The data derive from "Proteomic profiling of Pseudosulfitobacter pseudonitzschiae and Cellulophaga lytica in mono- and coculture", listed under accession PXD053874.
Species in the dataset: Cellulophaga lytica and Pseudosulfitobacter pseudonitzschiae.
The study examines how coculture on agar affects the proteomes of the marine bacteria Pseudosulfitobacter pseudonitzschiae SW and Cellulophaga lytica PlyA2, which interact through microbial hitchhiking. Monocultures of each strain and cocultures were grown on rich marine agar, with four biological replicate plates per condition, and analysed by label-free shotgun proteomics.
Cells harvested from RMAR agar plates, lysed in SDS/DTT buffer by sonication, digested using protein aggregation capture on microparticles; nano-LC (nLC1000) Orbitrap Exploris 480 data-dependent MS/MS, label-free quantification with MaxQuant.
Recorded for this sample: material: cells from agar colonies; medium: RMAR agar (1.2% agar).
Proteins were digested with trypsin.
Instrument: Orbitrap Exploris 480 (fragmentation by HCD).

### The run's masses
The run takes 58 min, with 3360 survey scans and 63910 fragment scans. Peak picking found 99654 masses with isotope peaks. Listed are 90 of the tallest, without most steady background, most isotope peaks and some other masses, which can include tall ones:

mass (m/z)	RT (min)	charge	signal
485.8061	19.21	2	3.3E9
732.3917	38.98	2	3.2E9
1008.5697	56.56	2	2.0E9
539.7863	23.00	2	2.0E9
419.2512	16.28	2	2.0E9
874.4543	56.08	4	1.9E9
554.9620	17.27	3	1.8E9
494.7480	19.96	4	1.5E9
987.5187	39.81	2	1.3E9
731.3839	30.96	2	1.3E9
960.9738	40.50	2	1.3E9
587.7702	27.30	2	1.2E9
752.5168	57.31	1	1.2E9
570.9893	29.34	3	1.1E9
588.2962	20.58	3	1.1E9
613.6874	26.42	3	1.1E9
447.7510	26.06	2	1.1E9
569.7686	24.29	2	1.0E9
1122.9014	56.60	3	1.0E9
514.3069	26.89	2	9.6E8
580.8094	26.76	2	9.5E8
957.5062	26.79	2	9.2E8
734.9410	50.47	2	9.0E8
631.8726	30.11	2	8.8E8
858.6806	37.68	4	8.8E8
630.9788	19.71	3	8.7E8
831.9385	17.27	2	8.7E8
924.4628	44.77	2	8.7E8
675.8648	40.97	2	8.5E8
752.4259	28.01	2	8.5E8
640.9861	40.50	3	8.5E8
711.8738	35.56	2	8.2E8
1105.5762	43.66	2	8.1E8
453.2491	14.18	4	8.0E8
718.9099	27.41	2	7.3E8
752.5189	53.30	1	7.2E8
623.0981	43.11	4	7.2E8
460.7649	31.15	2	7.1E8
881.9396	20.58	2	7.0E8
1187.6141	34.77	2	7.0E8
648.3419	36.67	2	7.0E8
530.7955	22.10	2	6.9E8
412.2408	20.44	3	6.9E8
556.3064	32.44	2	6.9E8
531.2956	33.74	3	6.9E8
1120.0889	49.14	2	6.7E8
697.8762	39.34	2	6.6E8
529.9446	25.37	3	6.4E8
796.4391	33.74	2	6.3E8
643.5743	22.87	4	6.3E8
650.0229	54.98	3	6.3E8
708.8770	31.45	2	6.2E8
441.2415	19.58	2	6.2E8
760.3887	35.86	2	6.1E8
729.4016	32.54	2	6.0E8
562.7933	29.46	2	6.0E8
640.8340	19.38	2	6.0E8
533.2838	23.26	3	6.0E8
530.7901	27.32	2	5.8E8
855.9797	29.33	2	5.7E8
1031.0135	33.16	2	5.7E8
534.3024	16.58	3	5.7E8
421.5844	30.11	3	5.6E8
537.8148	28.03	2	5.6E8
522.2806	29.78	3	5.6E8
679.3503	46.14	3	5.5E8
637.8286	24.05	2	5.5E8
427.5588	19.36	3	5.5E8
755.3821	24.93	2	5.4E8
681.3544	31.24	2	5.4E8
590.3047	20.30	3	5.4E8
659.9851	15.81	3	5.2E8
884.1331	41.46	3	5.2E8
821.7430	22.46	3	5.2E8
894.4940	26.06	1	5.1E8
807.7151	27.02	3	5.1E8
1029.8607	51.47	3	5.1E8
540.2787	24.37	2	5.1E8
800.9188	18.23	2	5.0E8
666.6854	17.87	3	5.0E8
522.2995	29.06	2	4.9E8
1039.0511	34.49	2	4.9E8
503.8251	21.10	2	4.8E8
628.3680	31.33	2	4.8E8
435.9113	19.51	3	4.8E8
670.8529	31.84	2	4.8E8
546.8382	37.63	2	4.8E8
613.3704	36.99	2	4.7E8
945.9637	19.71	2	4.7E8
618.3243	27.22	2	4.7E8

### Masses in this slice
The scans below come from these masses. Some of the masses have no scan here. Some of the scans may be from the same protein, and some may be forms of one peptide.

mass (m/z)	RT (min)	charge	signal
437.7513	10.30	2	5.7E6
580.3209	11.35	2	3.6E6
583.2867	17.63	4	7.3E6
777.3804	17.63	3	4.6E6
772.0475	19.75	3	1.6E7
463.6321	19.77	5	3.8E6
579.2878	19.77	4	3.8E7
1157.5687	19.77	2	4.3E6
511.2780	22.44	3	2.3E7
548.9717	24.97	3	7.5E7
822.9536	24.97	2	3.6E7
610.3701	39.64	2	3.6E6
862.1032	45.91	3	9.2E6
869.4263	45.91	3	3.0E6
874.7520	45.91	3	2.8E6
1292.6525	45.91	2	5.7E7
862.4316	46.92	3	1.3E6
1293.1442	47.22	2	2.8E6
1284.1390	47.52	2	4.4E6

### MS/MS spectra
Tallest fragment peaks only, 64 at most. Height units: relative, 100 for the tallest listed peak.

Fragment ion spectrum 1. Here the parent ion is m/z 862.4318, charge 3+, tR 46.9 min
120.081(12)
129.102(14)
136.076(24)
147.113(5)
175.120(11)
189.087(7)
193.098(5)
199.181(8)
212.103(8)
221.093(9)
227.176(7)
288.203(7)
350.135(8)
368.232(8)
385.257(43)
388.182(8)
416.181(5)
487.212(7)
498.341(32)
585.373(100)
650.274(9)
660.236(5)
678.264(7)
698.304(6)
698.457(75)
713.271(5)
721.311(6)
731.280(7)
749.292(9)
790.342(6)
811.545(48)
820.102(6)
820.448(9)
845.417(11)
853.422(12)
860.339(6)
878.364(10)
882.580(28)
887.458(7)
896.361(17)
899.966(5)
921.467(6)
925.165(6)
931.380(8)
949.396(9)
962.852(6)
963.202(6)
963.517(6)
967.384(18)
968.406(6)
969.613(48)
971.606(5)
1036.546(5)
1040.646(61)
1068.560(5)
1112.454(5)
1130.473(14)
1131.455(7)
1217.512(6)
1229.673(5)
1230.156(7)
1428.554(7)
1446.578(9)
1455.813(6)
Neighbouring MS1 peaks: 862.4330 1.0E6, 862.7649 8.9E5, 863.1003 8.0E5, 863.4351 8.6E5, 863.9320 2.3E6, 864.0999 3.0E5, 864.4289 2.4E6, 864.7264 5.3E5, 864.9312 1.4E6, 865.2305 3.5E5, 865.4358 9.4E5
Candidates, best first:
1. STGTDTDAFAYSN[Deamidated]GGVASALISLPLR: probable, 90%
From: Cellulase (Celly_0304, F0RHN0)
Matched peaks:
y1	175.12
y2	288.20
y3	385.26
y4	498.34
y5	585.37
y6	698.46
y7	811.55
y8	882.58
y9	969.61
y10	1040.65
y15	1455.81
b2	189.09
b7	678.26
b8	749.29
b9	896.36
b10	967.38
b11	1130.47
b12	1217.51
b15	1446.58
y3-NH3	368.23
b7-H2O	660.24
b8-H2O	731.28
b9-H2O	878.36
b10-H2O	949.40
b11-H2O	1112.45
b15-H2O	1428.55
LI-CO internal	199.18
LI internal	227.18
imm F	120.08
imm Y	136.08

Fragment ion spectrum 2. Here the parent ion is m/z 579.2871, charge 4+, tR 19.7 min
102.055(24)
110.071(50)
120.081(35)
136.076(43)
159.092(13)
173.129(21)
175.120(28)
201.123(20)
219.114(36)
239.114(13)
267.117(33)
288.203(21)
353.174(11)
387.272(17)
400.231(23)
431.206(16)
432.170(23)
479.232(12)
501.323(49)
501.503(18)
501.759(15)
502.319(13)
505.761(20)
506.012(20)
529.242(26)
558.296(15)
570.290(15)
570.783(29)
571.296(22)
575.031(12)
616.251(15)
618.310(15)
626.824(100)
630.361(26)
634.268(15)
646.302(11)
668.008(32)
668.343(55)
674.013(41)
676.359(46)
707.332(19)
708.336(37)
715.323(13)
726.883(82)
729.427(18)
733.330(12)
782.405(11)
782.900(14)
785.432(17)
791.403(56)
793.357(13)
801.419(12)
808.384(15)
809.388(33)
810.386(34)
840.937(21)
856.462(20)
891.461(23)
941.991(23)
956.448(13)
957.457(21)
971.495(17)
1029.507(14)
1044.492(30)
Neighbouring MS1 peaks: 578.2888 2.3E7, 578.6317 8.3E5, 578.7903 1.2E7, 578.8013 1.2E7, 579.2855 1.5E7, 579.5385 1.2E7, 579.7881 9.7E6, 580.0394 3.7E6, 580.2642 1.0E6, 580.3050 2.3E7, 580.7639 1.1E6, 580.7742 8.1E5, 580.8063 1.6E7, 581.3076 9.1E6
Candidates, best first:
1. YMHTTVETVHRDDVENVIR: confident, 99%
From: Cellulase (Celly_0304, F0RHN0)
Matched peaks:
y1	175.12
y2	288.20
y3	387.27
y5	630.36
y6	729.43
y9++	558.30
y10++	626.82
y11++	676.36
y12++	726.88
y13++	791.40
y14++	840.94
y15++	891.46
y16++	941.99
y17+++	674.01
y17++++	505.76
b3	432.17
b5	634.27
b6	733.33
b13++	793.36
b13+++	529.24
y10-NH3++	618.31
y13-H2O++	782.41
b5-H2O	616.25
b6-H2O	715.32
b9-H2O	1044.49
parent-NH3++++	575.03
TV-CO internal	173.13
TV internal	201.12
HT internal	239.11
imm E	102.06
imm H	110.07
imm Y	136.08
y17++++ isotope	506.01
y13-H2O++ isotope	782.90
Apparently also in the isolation window: WDASGQIPQR, charge 2, m/z 579.29; its peaks: y3 400.23, y7 785.43, y8 856.46, y9 971.50

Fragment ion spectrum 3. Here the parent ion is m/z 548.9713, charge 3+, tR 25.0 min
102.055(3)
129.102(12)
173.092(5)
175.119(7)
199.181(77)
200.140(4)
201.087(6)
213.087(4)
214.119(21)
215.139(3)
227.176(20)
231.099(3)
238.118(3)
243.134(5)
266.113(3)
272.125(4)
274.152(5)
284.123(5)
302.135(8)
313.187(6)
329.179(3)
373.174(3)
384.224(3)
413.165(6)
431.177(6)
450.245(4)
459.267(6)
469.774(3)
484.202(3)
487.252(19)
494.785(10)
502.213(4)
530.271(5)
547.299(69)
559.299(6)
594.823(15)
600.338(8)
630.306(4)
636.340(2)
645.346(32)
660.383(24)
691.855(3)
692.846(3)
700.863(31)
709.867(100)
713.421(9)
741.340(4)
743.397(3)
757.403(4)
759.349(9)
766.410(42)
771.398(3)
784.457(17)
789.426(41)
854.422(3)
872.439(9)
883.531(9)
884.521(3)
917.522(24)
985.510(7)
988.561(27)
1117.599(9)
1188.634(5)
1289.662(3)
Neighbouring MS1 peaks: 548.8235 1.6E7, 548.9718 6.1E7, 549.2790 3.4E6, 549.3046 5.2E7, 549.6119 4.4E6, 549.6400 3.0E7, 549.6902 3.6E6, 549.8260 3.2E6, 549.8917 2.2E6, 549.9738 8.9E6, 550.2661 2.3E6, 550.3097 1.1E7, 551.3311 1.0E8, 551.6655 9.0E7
Candidates, best first:
1. IIETAEAKEIPFQR: confident, 99%
From: Cellulase (Celly_0304, F0RHN0)
Matched peaks:
y1	175.12
y3	450.25
y4	547.30
y4++	274.15
y5	660.38
y6	789.43
y7	917.52
y7++	459.27
y8	988.56
y8++	494.79
y9	1117.60
y9++	559.30
y10	1188.63
y10++	594.82
y11++	645.35
y12++	709.87
y13++	766.41
b2	227.18
b9	985.51
y4-NH3	530.27
y11-H2O++	636.34
y12-H2O++	700.86
y13-H2O++	757.40
a2	199.18
TA internal	173.09
AK internal	200.14
AE internal	201.09
ET-H2O internal	213.09
IE-CO internal	215.14
ET internal	231.10
IE internal	243.13
AEA internal	272.13
ETA-H2O internal	284.12
ETA internal	302.14
TAEA internal	373.17
ETAE internal	431.18
imm E	102.06
Apparently also in the isolation window: VNVAILPNEK, charge 2, m/z 548.82; its peaks: b2 214.12, b3 313.19, b4 384.22, y4 487.25, y5 600.34, y6 713.42, y7 784.46

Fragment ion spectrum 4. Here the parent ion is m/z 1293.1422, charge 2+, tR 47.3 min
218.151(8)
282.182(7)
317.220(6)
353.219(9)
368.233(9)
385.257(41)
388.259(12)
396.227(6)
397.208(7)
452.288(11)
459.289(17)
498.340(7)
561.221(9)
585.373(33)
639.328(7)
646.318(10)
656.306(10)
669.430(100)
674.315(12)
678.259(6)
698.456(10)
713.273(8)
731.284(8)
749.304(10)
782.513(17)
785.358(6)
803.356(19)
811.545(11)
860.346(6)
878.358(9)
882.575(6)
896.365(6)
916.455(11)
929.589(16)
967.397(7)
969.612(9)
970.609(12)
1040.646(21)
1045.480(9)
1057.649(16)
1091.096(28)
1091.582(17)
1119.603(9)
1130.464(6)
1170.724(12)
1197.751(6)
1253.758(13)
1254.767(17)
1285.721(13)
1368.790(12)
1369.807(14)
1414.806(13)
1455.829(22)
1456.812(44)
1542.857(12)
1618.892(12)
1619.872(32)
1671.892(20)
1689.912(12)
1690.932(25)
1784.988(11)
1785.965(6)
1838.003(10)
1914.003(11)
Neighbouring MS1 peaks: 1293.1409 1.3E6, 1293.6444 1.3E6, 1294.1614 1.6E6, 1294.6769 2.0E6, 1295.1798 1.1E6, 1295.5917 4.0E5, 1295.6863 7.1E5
Same neutral mass as scan 1, at another charge and at about the same time. Recurring here: scan 1's y4, y5, y6, y7, y8, y9, y10 and y15.
Candidates, best first:
1. STGTDTDAFAYSN[Deamidated]GGVASALISLPLR: confident, 99%
From: Cellulase (Celly_0304, F0RHN0)
Matched peaks:
y3	385.26
y4	498.34
y5	585.37
y6	698.46
y7	811.55
y8	882.58
y9	969.61
y10	1040.65
y13	1253.76
y14	1368.79
y15	1455.83
y16	1618.89
y17	1689.91
b7	678.26
b8	749.30
b9	896.37
b10	967.40
b11	1130.46
y3-NH3	368.23
y17-H2O	1671.89
b8-H2O	731.28
b9-H2O	878.36
y13 isotope	1254.77

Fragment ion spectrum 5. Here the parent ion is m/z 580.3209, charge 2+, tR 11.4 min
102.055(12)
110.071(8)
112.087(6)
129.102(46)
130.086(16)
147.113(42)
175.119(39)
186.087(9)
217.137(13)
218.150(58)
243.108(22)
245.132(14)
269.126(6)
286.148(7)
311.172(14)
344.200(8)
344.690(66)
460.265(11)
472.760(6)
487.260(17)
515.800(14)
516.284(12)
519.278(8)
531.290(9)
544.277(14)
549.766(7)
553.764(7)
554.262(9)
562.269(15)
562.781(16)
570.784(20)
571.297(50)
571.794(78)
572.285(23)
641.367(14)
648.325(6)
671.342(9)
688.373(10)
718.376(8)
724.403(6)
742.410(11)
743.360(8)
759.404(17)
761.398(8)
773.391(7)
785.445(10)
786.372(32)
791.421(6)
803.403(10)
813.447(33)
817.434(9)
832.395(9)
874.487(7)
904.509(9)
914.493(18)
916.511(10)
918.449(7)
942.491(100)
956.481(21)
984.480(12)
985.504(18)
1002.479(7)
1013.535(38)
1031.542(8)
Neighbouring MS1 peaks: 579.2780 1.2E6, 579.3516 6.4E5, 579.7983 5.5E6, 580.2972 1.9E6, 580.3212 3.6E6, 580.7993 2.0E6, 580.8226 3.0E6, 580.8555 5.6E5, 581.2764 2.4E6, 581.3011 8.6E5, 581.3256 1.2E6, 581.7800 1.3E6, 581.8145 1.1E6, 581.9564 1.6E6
Candidates, best first:
1. ERIIETAEAK: confident, 99%
From: Cellulase (Celly_0304, F0RHN0)
Matched peaks:
y1	147.11
y2	218.15
y5	519.28
y6	648.33
y7	761.40
y8	874.49
y9++	515.80
b2	286.15
b5	641.37
b6	742.41
b7	813.45
b8	942.49
b9	1013.54
y1-H2O	129.10
y1-NH3	130.09
b2-NH3	269.13
b6-H2O	724.40
a1	102.06
a8	914.49
imm R-NH3	112.09
Apparently also in the isolation window: ANGIDVERER, charge 2, m/z 579.80; its peaks: y1 175.12, b2 186.09, b3 243.11, y3 460.27, y5 688.37, y6 803.40, b9 984.48

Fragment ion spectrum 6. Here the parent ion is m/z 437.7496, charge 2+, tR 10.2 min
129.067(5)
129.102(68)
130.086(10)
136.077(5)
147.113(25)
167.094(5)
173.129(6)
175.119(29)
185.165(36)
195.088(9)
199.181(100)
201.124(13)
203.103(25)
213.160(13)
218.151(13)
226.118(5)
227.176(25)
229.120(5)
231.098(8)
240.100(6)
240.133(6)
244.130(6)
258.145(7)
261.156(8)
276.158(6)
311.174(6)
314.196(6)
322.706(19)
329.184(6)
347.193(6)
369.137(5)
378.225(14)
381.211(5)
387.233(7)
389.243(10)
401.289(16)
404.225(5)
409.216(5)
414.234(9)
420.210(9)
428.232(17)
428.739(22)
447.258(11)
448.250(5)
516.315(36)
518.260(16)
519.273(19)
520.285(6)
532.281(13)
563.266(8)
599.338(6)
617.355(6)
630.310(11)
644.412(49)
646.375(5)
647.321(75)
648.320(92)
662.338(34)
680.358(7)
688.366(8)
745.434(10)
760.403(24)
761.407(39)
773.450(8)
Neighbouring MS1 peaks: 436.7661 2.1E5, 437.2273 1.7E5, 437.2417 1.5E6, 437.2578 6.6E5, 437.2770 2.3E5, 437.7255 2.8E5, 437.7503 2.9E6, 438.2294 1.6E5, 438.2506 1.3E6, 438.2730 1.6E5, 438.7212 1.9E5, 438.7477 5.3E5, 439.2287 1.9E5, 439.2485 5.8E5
Relative to scan 5, this peptide measures about 285.14 Da lighter. Shared peaks include scan 5's y1, y2, y5, y6 and y7.
Candidates, best first:
1. IIETAEAK: probable, 90%
From: Cellulase (Celly_0304, F0RHN0)
Matched peaks:
y1	147.11
y2	218.15
y3	347.19
y5	519.27
y6	648.32
y7	761.41
y7++	381.21
b2	227.18
y1-H2O	129.10
y1-NH3	130.09
y2-NH3	201.12
y3-H2O	329.18
y6-H2O	630.31
a2	199.18
parent-H2O++	428.74

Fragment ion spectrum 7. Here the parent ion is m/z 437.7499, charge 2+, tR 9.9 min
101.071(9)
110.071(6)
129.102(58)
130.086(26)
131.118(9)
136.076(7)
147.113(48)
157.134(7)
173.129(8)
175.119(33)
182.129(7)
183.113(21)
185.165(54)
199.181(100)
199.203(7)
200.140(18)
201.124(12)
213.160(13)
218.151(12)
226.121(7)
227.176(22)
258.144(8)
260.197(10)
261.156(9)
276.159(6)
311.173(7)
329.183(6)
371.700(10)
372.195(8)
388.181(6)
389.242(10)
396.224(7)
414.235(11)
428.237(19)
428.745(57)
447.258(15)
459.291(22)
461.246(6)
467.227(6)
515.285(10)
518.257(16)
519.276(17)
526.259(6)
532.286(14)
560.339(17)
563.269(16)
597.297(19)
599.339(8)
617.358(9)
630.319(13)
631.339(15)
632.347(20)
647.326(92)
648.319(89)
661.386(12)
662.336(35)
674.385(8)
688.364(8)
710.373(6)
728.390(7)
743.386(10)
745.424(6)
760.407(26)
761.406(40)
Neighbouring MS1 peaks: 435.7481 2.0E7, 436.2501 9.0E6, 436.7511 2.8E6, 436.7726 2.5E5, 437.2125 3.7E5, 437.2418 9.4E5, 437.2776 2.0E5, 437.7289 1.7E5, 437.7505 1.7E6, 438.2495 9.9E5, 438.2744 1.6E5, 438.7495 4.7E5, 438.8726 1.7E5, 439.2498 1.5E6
Same precursor as scan 6 and at about the same time. Recurring here: that scan's b2, y1, y2, y5, y6 and y7.
Candidates, best first:
1. IIETAEAK: probable, 85%
From: Cellulase (Celly_0304, F0RHN0)
Matched peaks:
y1	147.11
y2	218.15
y5	519.28
y6	648.32
y7	761.41
b2	227.18
b7	728.39
y1-H2O	129.10
y1-NH3	130.09
y2-H2O	200.14
y2-NH3	201.12
y3-H2O	329.18
y6-H2O	630.32
y7-H2O	743.39
y7-H2O++	372.20
b7-H2O	710.37
a2	199.18
parent-H2O++	428.75

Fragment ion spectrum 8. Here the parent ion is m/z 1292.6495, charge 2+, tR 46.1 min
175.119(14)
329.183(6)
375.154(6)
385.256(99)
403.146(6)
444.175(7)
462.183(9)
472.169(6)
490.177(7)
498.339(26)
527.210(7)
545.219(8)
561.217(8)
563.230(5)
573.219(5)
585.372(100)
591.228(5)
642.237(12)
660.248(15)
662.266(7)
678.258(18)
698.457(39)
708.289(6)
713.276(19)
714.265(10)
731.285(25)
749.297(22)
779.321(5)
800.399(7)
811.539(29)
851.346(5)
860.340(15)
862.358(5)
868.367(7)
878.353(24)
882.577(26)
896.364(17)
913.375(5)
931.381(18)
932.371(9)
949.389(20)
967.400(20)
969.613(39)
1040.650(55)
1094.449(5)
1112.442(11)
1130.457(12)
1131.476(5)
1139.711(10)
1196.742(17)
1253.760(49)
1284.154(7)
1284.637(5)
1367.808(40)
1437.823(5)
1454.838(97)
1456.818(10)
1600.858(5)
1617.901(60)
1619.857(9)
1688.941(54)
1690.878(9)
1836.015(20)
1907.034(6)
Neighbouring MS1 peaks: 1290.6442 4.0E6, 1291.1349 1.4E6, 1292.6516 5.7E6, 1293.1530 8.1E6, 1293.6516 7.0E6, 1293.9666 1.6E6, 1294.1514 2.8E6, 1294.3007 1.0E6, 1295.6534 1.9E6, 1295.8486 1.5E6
Against scan 4, this peptide measures about 0.99 Da lighter. Shared peaks include scan 4's y4, y5, y6, y7, y8, y9, y10 and y13. Shifted by that mass: scan 4's y14 to 1367.81, y15 to 1454.84, y16 to 1617.90, y17 to 1688.94.
Candidates, best first:
1. STGTDTDAFAYSNGGVASALISLPLR: confident, 99%
From: Cellulase (Celly_0304, F0RHN0)
Matched peaks:
y1	175.12
y3	385.26
y4	498.34
y5	585.37
y6	698.46
y7	811.54
y8	882.58
y9	969.61
y10	1040.65
y11	1139.71
y12	1196.74
y13	1253.76
y14	1367.81
y15	1454.84
y16	1617.90
y17	1688.94
y18	1836.02
y19	1907.03
b5	462.18
b6	563.23
b7	678.26
b8	749.30
b9	896.36
b10	967.40
b11	1130.46
y15-NH3	1437.82
y16-NH3	1600.86
b5-H2O	444.18
b6-H2O	545.22
b7-H2O	660.25
b8-H2O	731.29
b9-H2O	878.35
b10-H2O	949.39
b11-H2O	1112.44
a9	868.37
VASA internal	329.18
TGTD internal	375.15
DTDA internal	403.15

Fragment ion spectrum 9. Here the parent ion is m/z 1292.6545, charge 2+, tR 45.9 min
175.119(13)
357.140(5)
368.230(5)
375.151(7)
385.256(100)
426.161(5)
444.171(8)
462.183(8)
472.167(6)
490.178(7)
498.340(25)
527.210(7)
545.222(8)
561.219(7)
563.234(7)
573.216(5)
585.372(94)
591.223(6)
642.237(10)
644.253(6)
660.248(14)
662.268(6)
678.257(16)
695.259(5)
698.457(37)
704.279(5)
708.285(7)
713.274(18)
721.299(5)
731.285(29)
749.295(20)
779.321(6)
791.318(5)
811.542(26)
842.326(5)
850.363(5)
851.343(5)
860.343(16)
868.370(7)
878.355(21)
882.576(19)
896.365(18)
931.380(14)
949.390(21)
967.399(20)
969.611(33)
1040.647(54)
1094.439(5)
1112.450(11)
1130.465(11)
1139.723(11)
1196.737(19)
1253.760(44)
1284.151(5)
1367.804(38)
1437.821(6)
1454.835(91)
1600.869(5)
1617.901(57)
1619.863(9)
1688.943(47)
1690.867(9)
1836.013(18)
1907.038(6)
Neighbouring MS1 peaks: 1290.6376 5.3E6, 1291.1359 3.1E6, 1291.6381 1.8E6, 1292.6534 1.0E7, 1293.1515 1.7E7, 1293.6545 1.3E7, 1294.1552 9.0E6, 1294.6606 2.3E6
Same precursor as scan 8 and at about the same time. The peaks in common include scan 8's y12, y13, y14, y15, y16, y17, y18 and y19.
Candidates, best first:
1. STGTDTDAFAYSNGGVASALISLPLR: confident, 99%
From: Cellulase (Celly_0304, F0RHN0)
Matched peaks:
y1	175.12
y3	385.26
y4	498.34
y5	585.37
y6	698.46
y7	811.54
y8	882.58
y9	969.61
y10	1040.65
y11	1139.72
y12	1196.74
y13	1253.76
y14	1367.80
y15	1454.84
y16	1617.90
y17	1688.94
y18	1836.01
y19	1907.04
b5	462.18
b6	563.23
b7	678.26
b8	749.30
b9	896.37
b10	967.40
b11	1130.47
y3-NH3	368.23
y16-NH3	1600.87
b5-H2O	444.17
b6-H2O	545.22
b7-H2O	660.25
b8-H2O	731.29
b9-H2O	878.36
b10-H2O	949.39
b11-H2O	1112.45
a8	721.30
a9	868.37
TGTD internal	375.15

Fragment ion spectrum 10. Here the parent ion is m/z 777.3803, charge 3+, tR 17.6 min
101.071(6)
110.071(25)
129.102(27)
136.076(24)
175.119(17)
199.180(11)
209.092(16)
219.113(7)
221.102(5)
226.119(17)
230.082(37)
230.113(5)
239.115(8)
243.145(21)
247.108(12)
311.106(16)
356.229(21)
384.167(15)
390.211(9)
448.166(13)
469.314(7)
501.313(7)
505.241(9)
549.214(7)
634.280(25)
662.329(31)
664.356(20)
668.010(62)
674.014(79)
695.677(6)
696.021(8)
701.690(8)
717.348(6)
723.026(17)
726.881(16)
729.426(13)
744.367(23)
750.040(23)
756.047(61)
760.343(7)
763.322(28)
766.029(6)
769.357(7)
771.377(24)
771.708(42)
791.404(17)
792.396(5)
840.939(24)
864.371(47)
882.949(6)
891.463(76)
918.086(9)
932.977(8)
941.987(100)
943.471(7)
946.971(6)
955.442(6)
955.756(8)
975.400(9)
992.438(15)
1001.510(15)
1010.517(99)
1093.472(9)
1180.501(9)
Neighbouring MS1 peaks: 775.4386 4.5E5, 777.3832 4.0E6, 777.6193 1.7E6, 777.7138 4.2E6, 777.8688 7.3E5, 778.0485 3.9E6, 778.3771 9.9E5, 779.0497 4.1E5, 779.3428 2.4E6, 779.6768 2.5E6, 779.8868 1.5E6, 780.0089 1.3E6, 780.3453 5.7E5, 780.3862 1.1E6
Relative to scan 2, this peptide measures about 16.00 Da heavier. The peaks in common include scan 2's y1, y6, y12++, y13++, y14++, y15++, y16++ and y17+++. Moved by the same mass: that scan's b3 to 448.17.
Candidates, best first:
1. YM[Oxidation]HTTVETVHRDDVENVIR: confident, 99%
From: Cellulase (Celly_0304, F0RHN0)
Matched peaks:
y1	175.12
y4	501.31
y6	729.43
y12++	726.88
y13++	791.40
y14++	840.94
y15++	891.46
y16++	941.99
y17++	1010.52
y17+++	674.01
y18+++	723.03
b2	311.11
b3	448.17
b4	549.21
y15-NH3++	882.95
y16-H2O++	932.98
y17-H2O++	1001.51
b2-CH4SO	247.11
b3-CH4SO	384.17
parent-CH4SO+++	756.05
parent-H2O+++	771.38
parent-NH3+++	771.71
HT-H2O internal	221.10
HT internal	239.12
imm H	110.07
imm Y	136.08

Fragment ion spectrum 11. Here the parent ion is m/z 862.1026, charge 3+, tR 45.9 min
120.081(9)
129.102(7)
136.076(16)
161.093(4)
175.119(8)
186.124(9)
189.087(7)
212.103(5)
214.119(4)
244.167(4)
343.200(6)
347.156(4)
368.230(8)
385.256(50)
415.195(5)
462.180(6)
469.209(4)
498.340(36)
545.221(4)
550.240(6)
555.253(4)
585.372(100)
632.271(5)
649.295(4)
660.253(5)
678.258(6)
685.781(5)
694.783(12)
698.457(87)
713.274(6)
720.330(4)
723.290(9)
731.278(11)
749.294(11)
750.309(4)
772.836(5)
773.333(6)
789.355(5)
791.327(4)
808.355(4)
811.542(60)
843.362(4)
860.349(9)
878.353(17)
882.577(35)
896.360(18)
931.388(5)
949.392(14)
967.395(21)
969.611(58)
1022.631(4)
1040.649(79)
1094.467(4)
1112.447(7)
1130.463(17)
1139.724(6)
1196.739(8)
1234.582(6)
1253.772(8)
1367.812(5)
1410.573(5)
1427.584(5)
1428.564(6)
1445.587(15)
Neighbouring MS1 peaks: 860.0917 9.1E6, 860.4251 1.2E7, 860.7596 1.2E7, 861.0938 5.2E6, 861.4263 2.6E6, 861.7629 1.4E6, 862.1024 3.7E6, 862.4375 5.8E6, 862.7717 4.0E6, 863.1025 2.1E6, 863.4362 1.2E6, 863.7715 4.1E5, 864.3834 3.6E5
Same neutral mass as scan 8, at another charge and at about the same time. Shared peaks include that scan's y6, y7, y8, y9, y10, y11, y12 and y14.
Candidates, best first:
1. STGTDTDAFAYSNGGVASALISLPLR: confident, 99%
From: Cellulase (Celly_0304, F0RHN0)
Matched peaks:
y1	175.12
y3	385.26
y4	498.34
y5	585.37
y6	698.46
y7	811.54
y8	882.58
y9	969.61
y10	1040.65
y11	1139.72
y12	1196.74
y14	1367.81
b2	189.09
b4	347.16
b5	462.18
b7	678.26
b8	749.29
b9	896.36
b10	967.40
b11	1130.46
b15	1445.59
y3-NH3	368.23
y10-H2O	1022.63
b6-H2O	545.22
b7-H2O	660.25
b8-H2O	731.28
b9-H2O	878.35
b10-H2O	949.39
b11-H2O	1112.45
b15-H2O	1427.58
b15-NH3	1428.56
a2	161.09
GGV internal	214.12
ASAL internal	343.20
FAYS internal	469.21
imm F	120.08
imm Y	136.08

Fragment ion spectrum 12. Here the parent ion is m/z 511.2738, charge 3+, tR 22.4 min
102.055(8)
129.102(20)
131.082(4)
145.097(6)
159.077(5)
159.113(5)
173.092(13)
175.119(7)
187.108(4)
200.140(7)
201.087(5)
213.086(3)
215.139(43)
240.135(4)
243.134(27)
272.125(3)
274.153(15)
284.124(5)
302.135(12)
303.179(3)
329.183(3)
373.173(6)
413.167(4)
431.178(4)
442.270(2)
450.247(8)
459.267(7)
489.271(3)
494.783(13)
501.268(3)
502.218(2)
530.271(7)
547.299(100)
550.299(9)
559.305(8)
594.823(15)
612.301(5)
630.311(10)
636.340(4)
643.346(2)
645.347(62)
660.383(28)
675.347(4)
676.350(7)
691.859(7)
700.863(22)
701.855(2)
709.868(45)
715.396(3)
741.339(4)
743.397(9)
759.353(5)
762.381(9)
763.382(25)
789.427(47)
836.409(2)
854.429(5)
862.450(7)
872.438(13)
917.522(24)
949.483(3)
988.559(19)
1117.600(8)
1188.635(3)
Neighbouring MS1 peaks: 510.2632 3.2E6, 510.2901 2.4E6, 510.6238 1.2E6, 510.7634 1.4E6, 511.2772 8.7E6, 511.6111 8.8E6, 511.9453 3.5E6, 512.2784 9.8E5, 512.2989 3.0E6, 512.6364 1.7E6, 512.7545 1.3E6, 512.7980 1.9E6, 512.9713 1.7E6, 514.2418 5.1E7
Relative to scan 3, the neutral mass is about 113.09 Da lighter. Recurring here: scan 3's y8, y8++, y9, y9++, y10, y10++, y11++ and y12++. Moved by the same mass: that scan's b9 to 872.44 (b8 here).
Candidates, best first:
1. IETAEAKEIPFQR: probable, 90%
From: Cellulase (Celly_0304, F0RHN0)
Matched peaks:
y1	175.12
y2	303.18
y3	450.25
y4	547.30
y4++	274.15
y5	660.38
y6	789.43
y7	917.52
y7++	459.27
y8	988.56
y8++	494.78
y9	1117.60
y9++	559.31
y10	1188.64
y10++	594.82
y11++	645.35
y12++	709.87
b2	243.13
b7	743.40
b8	872.44
y4-NH3	530.27
y9-H2O++	550.30
y11-H2O++	636.34
y12-H2O++	700.86
b8-H2O	854.43
a2	215.14
a7	715.40
TA-CO internal	145.10
TA internal	173.09
AK internal	200.14
AE internal	201.09
AEA internal	272.13
ETA-H2O internal	284.12
ETA internal	302.14
EAK internal	329.18
TAEA internal	373.17
ETAE internal	431.18
AKEI internal	442.27
imm E	102.06

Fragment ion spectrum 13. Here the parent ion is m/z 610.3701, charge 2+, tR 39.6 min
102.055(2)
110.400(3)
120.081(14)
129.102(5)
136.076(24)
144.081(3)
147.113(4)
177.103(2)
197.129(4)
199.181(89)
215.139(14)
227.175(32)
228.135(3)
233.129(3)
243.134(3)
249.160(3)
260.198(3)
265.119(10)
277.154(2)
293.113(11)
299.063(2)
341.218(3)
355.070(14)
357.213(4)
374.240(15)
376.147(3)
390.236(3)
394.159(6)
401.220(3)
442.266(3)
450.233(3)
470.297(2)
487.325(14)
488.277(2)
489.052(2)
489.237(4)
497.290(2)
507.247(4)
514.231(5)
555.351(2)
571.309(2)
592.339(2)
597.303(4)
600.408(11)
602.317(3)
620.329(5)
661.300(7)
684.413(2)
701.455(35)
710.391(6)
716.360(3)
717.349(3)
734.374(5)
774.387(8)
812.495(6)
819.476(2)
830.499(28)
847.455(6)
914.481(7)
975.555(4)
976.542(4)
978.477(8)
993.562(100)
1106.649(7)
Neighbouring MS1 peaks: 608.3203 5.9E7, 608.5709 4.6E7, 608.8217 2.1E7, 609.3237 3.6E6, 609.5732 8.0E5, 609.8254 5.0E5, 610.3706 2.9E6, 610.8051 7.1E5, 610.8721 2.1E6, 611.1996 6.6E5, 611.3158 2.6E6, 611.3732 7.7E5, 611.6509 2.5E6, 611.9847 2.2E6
Candidates, best first:
1. LIYETLLNIK: confident, 99%
From: Cellulase (Celly_0304, F0RHN0)
Matched peaks:
y1	147.11
y2	260.20
y3	374.24
y4	487.33
y5	600.41
y6	701.46
y7	830.50
y8	993.56
y9	1106.65
b2	227.18
b3	390.24
b5	620.33
y1-H2O	129.10
y3-NH3	357.21
y4-NH3	470.30
y7-H2O	812.50
y8-H2O	975.56
y8-NH3	976.54
y8-H2O++	488.28
b5-H2O	602.32
a2	199.18
TL-H2O internal	197.13
TL internal	215.14
LN internal	228.14
IY-CO internal	249.16
YE-CO internal	265.12
IY internal	277.15
YE internal	293.11
LLN internal	341.22
YET internal	394.16
TLLN internal	442.27
IYET internal	507.25
imm E	102.06
imm Y	136.08

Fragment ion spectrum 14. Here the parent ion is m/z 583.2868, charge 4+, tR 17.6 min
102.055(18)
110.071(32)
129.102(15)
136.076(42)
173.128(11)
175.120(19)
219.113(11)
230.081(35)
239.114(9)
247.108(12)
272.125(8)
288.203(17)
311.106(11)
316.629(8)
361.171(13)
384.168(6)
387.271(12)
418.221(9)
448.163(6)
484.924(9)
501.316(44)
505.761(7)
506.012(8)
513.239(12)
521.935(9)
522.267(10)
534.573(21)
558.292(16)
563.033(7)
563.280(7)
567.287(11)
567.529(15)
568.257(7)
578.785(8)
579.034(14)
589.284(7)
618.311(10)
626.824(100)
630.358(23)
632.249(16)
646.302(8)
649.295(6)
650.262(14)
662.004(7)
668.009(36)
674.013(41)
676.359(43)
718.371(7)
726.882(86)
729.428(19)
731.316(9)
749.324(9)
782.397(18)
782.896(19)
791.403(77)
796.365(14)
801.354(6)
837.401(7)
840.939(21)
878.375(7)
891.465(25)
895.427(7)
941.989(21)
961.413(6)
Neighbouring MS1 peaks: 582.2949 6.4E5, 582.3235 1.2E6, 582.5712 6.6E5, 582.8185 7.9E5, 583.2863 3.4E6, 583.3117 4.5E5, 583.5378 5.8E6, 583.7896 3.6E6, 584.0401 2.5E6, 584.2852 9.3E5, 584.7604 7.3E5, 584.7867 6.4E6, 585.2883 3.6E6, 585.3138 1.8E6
Same neutral mass as scan 10, at another charge and at about the same time. The peaks in common include scan 10's y4, y6, y12++, y13++, y14++, y15++, y16++ and y17+++.
Candidates, best first:
1. YM[Oxidation]HTTVETVHRDDVENVIR: confident, 99%
From: Cellulase (Celly_0304, F0RHN0)
Matched peaks:
y1	175.12
y2	288.20
y3	387.27
y4	501.32
y5	630.36
y6	729.43
y9++	558.29
y10++	626.82
y10+++	418.22
y11++	676.36
y12++	726.88
y12+++	484.92
y13++	791.40
y14++	840.94
y15++	891.47
y16++	941.99
y17+++	674.01
y17++++	505.76
b2	311.11
b3	448.16
b5	650.26
b6	749.32
b7	878.38
b13++	801.35
b13+++	534.57
y10-NH3++	618.31
y12-NH3++	718.37
y13-H2O++	782.40
y13-NH3++	782.90
b2-CH4SO	247.11
b3-CH4SO	384.17
b5-H2O	632.25
b5-H2O++	316.63
b6-H2O	731.32
b8-H2O	961.41
parent-CH4SO++++	567.29
parent-H2O++++	578.79
parent-NH3++++	579.03
HT internal	239.11
imm E	102.06
imm H	110.07
imm Y	136.08
y17++++ isotope	506.01

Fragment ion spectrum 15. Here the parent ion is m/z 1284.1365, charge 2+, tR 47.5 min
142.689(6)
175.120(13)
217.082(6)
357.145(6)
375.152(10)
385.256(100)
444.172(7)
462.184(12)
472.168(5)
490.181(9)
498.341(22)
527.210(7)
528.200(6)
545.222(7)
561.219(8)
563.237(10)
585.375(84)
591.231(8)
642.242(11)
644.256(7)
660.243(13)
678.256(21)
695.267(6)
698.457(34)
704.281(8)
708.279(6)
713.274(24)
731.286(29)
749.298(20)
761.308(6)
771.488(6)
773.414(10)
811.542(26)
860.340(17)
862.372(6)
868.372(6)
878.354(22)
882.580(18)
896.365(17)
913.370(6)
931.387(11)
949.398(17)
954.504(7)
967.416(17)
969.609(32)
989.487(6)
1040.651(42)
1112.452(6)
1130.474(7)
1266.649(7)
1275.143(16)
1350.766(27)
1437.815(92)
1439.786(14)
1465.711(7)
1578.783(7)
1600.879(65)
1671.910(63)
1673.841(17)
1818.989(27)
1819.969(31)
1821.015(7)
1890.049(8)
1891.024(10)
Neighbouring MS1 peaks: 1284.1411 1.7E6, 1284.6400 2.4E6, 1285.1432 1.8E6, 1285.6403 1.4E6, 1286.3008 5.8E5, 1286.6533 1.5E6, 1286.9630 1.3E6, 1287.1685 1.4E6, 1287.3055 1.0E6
Against scan 8, this peptide measures about 17.03 Da lighter. Shared peaks include scan 8's y3, y4, y5, y6, y7, y8, y9 and y10. Moved by the same mass: that scan's y14 to 1350.77, y15 to 1437.82, y16 to 1600.88, y17 to 1671.91, y18 to 1818.99.
Candidates, best first:
1. STGTDTDAFAYSN[Ammonia-loss]GGVASALISLPLR: likely, 70%
From: Cellulase (Celly_0304, F0RHN0), if the peptide is right
Matched peaks:
y1	175.12
y3	385.26
y4	498.34
y5	585.38
y6	698.46
y7	811.54
y8	882.58
y9	969.61
y10	1040.65
y14	1350.77
y15	1437.82
y16	1600.88
y17	1671.91
y18	1818.99
b5	462.18
b6	563.24
b7	678.26
b8	749.30
b9	896.37
b10	967.42
b11	1130.47
b5-H2O	444.17
b6-H2O	545.22
b7-H2O	660.24
b8-H2O	731.29
b9-H2O	878.35
b10-H2O	949.40
b11-H2O	1112.45
a9	868.37
parent-H2O++	1275.14
TD internal	217.08
TGTD internal	375.15

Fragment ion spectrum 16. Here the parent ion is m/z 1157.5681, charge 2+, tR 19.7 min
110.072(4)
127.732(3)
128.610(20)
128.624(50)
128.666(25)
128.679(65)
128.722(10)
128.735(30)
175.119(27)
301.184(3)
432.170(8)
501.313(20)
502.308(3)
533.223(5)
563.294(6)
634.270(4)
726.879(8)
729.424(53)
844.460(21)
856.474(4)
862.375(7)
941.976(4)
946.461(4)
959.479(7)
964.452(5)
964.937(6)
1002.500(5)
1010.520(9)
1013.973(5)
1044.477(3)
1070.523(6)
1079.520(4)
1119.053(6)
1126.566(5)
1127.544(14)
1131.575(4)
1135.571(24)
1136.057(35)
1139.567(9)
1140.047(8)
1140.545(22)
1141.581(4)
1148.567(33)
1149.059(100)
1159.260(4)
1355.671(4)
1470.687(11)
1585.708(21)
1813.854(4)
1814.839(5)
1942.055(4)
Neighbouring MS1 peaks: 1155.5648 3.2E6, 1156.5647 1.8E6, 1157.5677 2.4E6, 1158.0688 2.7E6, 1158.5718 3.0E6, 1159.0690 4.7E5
The same neutral mass as scan 2, at another charge and at about the same time. Shared peaks include scan 2's b3, b5, y1, y6, y12++ and y16++.
Candidates, best first:
1. YMHTTVETVHRDDVENVIR: confident, 99%
From: Cellulase (Celly_0304, F0RHN0)
Matched peaks:
y1	175.12
y4	501.31
y6	729.42
y7	844.46
y8	959.48
y12++	726.88
y16++	941.98
y17++	1010.52
b3	432.17
b4	533.22
b5	634.27
b7	862.38
b11	1355.67
b12	1470.69
b13	1585.71
b16++	964.45
b17++	1013.97
b18++	1070.52
b9-H2O	1044.48
parent-H2O++	1148.57
parent-NH3++	1149.06
imm H	110.07

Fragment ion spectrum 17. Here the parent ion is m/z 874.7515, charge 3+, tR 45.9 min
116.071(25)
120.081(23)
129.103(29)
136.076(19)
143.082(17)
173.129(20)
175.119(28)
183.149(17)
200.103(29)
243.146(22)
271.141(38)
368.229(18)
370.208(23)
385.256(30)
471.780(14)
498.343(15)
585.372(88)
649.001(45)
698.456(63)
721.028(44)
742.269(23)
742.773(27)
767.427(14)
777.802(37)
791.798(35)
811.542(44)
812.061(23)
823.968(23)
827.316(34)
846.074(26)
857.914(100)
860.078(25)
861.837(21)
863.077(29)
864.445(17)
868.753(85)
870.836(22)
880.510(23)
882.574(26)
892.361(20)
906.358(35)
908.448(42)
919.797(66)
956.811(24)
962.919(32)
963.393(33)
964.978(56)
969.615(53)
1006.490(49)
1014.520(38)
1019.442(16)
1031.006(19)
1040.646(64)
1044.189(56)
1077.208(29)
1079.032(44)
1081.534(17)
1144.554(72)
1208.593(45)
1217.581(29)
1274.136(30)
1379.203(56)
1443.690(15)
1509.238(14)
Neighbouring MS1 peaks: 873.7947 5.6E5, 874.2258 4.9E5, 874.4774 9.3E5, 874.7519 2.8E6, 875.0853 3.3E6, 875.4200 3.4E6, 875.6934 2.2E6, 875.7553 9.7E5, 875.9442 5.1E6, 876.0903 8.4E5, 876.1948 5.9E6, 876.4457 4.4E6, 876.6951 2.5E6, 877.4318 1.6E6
Candidates, best first:
1. STGTDTDAFAYSNGGVASALISLPLR + a calcium ion in place of two protons (+37.947 Da) (site open): possible, 40%
From: Cellulase (Celly_0304, F0RHN0), if the peptide is right
Matched peaks:
y1	175.12
y3	385.26
y4	498.34
y5	585.37
y6	698.46
y7	811.54
y8	882.57
y9	969.62
y10	1040.65
y24++	1217.58
y24+++	812.06
y3-NH3	368.23
parent-H2O+++	868.75
imm F	120.08
imm Y	136.08

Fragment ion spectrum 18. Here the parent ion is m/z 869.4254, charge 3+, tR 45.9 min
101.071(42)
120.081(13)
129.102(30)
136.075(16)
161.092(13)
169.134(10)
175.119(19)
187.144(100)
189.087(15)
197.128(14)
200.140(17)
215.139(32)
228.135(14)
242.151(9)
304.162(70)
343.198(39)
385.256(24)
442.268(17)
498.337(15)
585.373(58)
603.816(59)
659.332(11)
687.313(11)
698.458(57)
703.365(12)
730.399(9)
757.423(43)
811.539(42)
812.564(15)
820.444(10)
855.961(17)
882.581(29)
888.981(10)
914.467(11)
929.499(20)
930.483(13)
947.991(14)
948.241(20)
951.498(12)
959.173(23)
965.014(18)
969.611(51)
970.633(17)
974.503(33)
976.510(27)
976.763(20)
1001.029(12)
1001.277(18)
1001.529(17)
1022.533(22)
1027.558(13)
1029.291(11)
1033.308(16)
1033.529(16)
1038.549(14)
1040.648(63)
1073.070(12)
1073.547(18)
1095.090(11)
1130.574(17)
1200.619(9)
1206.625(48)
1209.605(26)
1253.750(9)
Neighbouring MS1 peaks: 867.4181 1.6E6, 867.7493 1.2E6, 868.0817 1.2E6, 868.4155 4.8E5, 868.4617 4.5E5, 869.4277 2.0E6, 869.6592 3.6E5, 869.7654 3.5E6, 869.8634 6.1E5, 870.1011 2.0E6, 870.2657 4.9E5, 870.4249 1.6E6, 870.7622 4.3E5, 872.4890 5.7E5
Candidates, best first: none found

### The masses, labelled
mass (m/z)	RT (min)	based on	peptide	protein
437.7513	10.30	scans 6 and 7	IIETAEAK	Cellulase (F0RHN0)
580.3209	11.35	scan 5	ERIIETAEAK	Cellulase (F0RHN0)
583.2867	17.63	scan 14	YM[Oxidation]HTTVETVHRDDVENVIR	Cellulase (F0RHN0)
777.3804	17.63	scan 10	YM[Oxidation]HTTVETVHRDDVENVIR	Cellulase (F0RHN0)
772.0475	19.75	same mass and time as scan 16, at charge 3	YMHTTVETVHRDDVENVIR	Cellulase (F0RHN0)
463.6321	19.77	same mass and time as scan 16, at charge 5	YMHTTVETVHRDDVENVIR	Cellulase (F0RHN0)
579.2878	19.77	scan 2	YMHTTVETVHRDDVENVIR	Cellulase (F0RHN0)
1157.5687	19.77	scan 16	YMHTTVETVHRDDVENVIR	Cellulase (F0RHN0)
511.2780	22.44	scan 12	IETAEAKEIPFQR	Cellulase (F0RHN0)
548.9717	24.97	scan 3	IIETAEAKEIPFQR	Cellulase (F0RHN0)
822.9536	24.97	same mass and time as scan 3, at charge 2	IIETAEAKEIPFQR	Cellulase (F0RHN0)
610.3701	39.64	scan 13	LIYETLLNIK	Cellulase (F0RHN0)
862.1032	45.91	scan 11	STGTDTDAFAYSNGGVASALISLPLR	Cellulase (F0RHN0)
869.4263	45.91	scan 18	no label	-
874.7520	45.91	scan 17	STGTDTDAFAYSNGGVASALISLPLR + a calcium ion in place of two protons (+37.947 Da) (site open) (only a guess)	Cellulase (F0RHN0), if the peptide is right
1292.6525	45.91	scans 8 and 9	STGTDTDAFAYSNGGVASALISLPLR	Cellulase (F0RHN0)
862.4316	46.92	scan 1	STGTDTDAFAYSN[Deamidated]GGVASALISLPLR	Cellulase (F0RHN0)
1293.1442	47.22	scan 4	STGTDTDAFAYSN[Deamidated]GGVASALISLPLR	Cellulase (F0RHN0)
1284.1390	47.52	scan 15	STGTDTDAFAYSN[Ammonia-loss]GGVASALISLPLR (uncertain)	Cellulase (F0RHN0), if the peptide is right

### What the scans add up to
- Scans 1, 2, 3, 4, 5, 6, 7, 8, 9, 10, 11, 12, 13, 14 and 16: 7 peptides of Cellulase (Celly_0304, F0RHN0). These scans cover residues 278-293 and 299-353 of its 362 residues. Scans 15 and 17 may belong here too.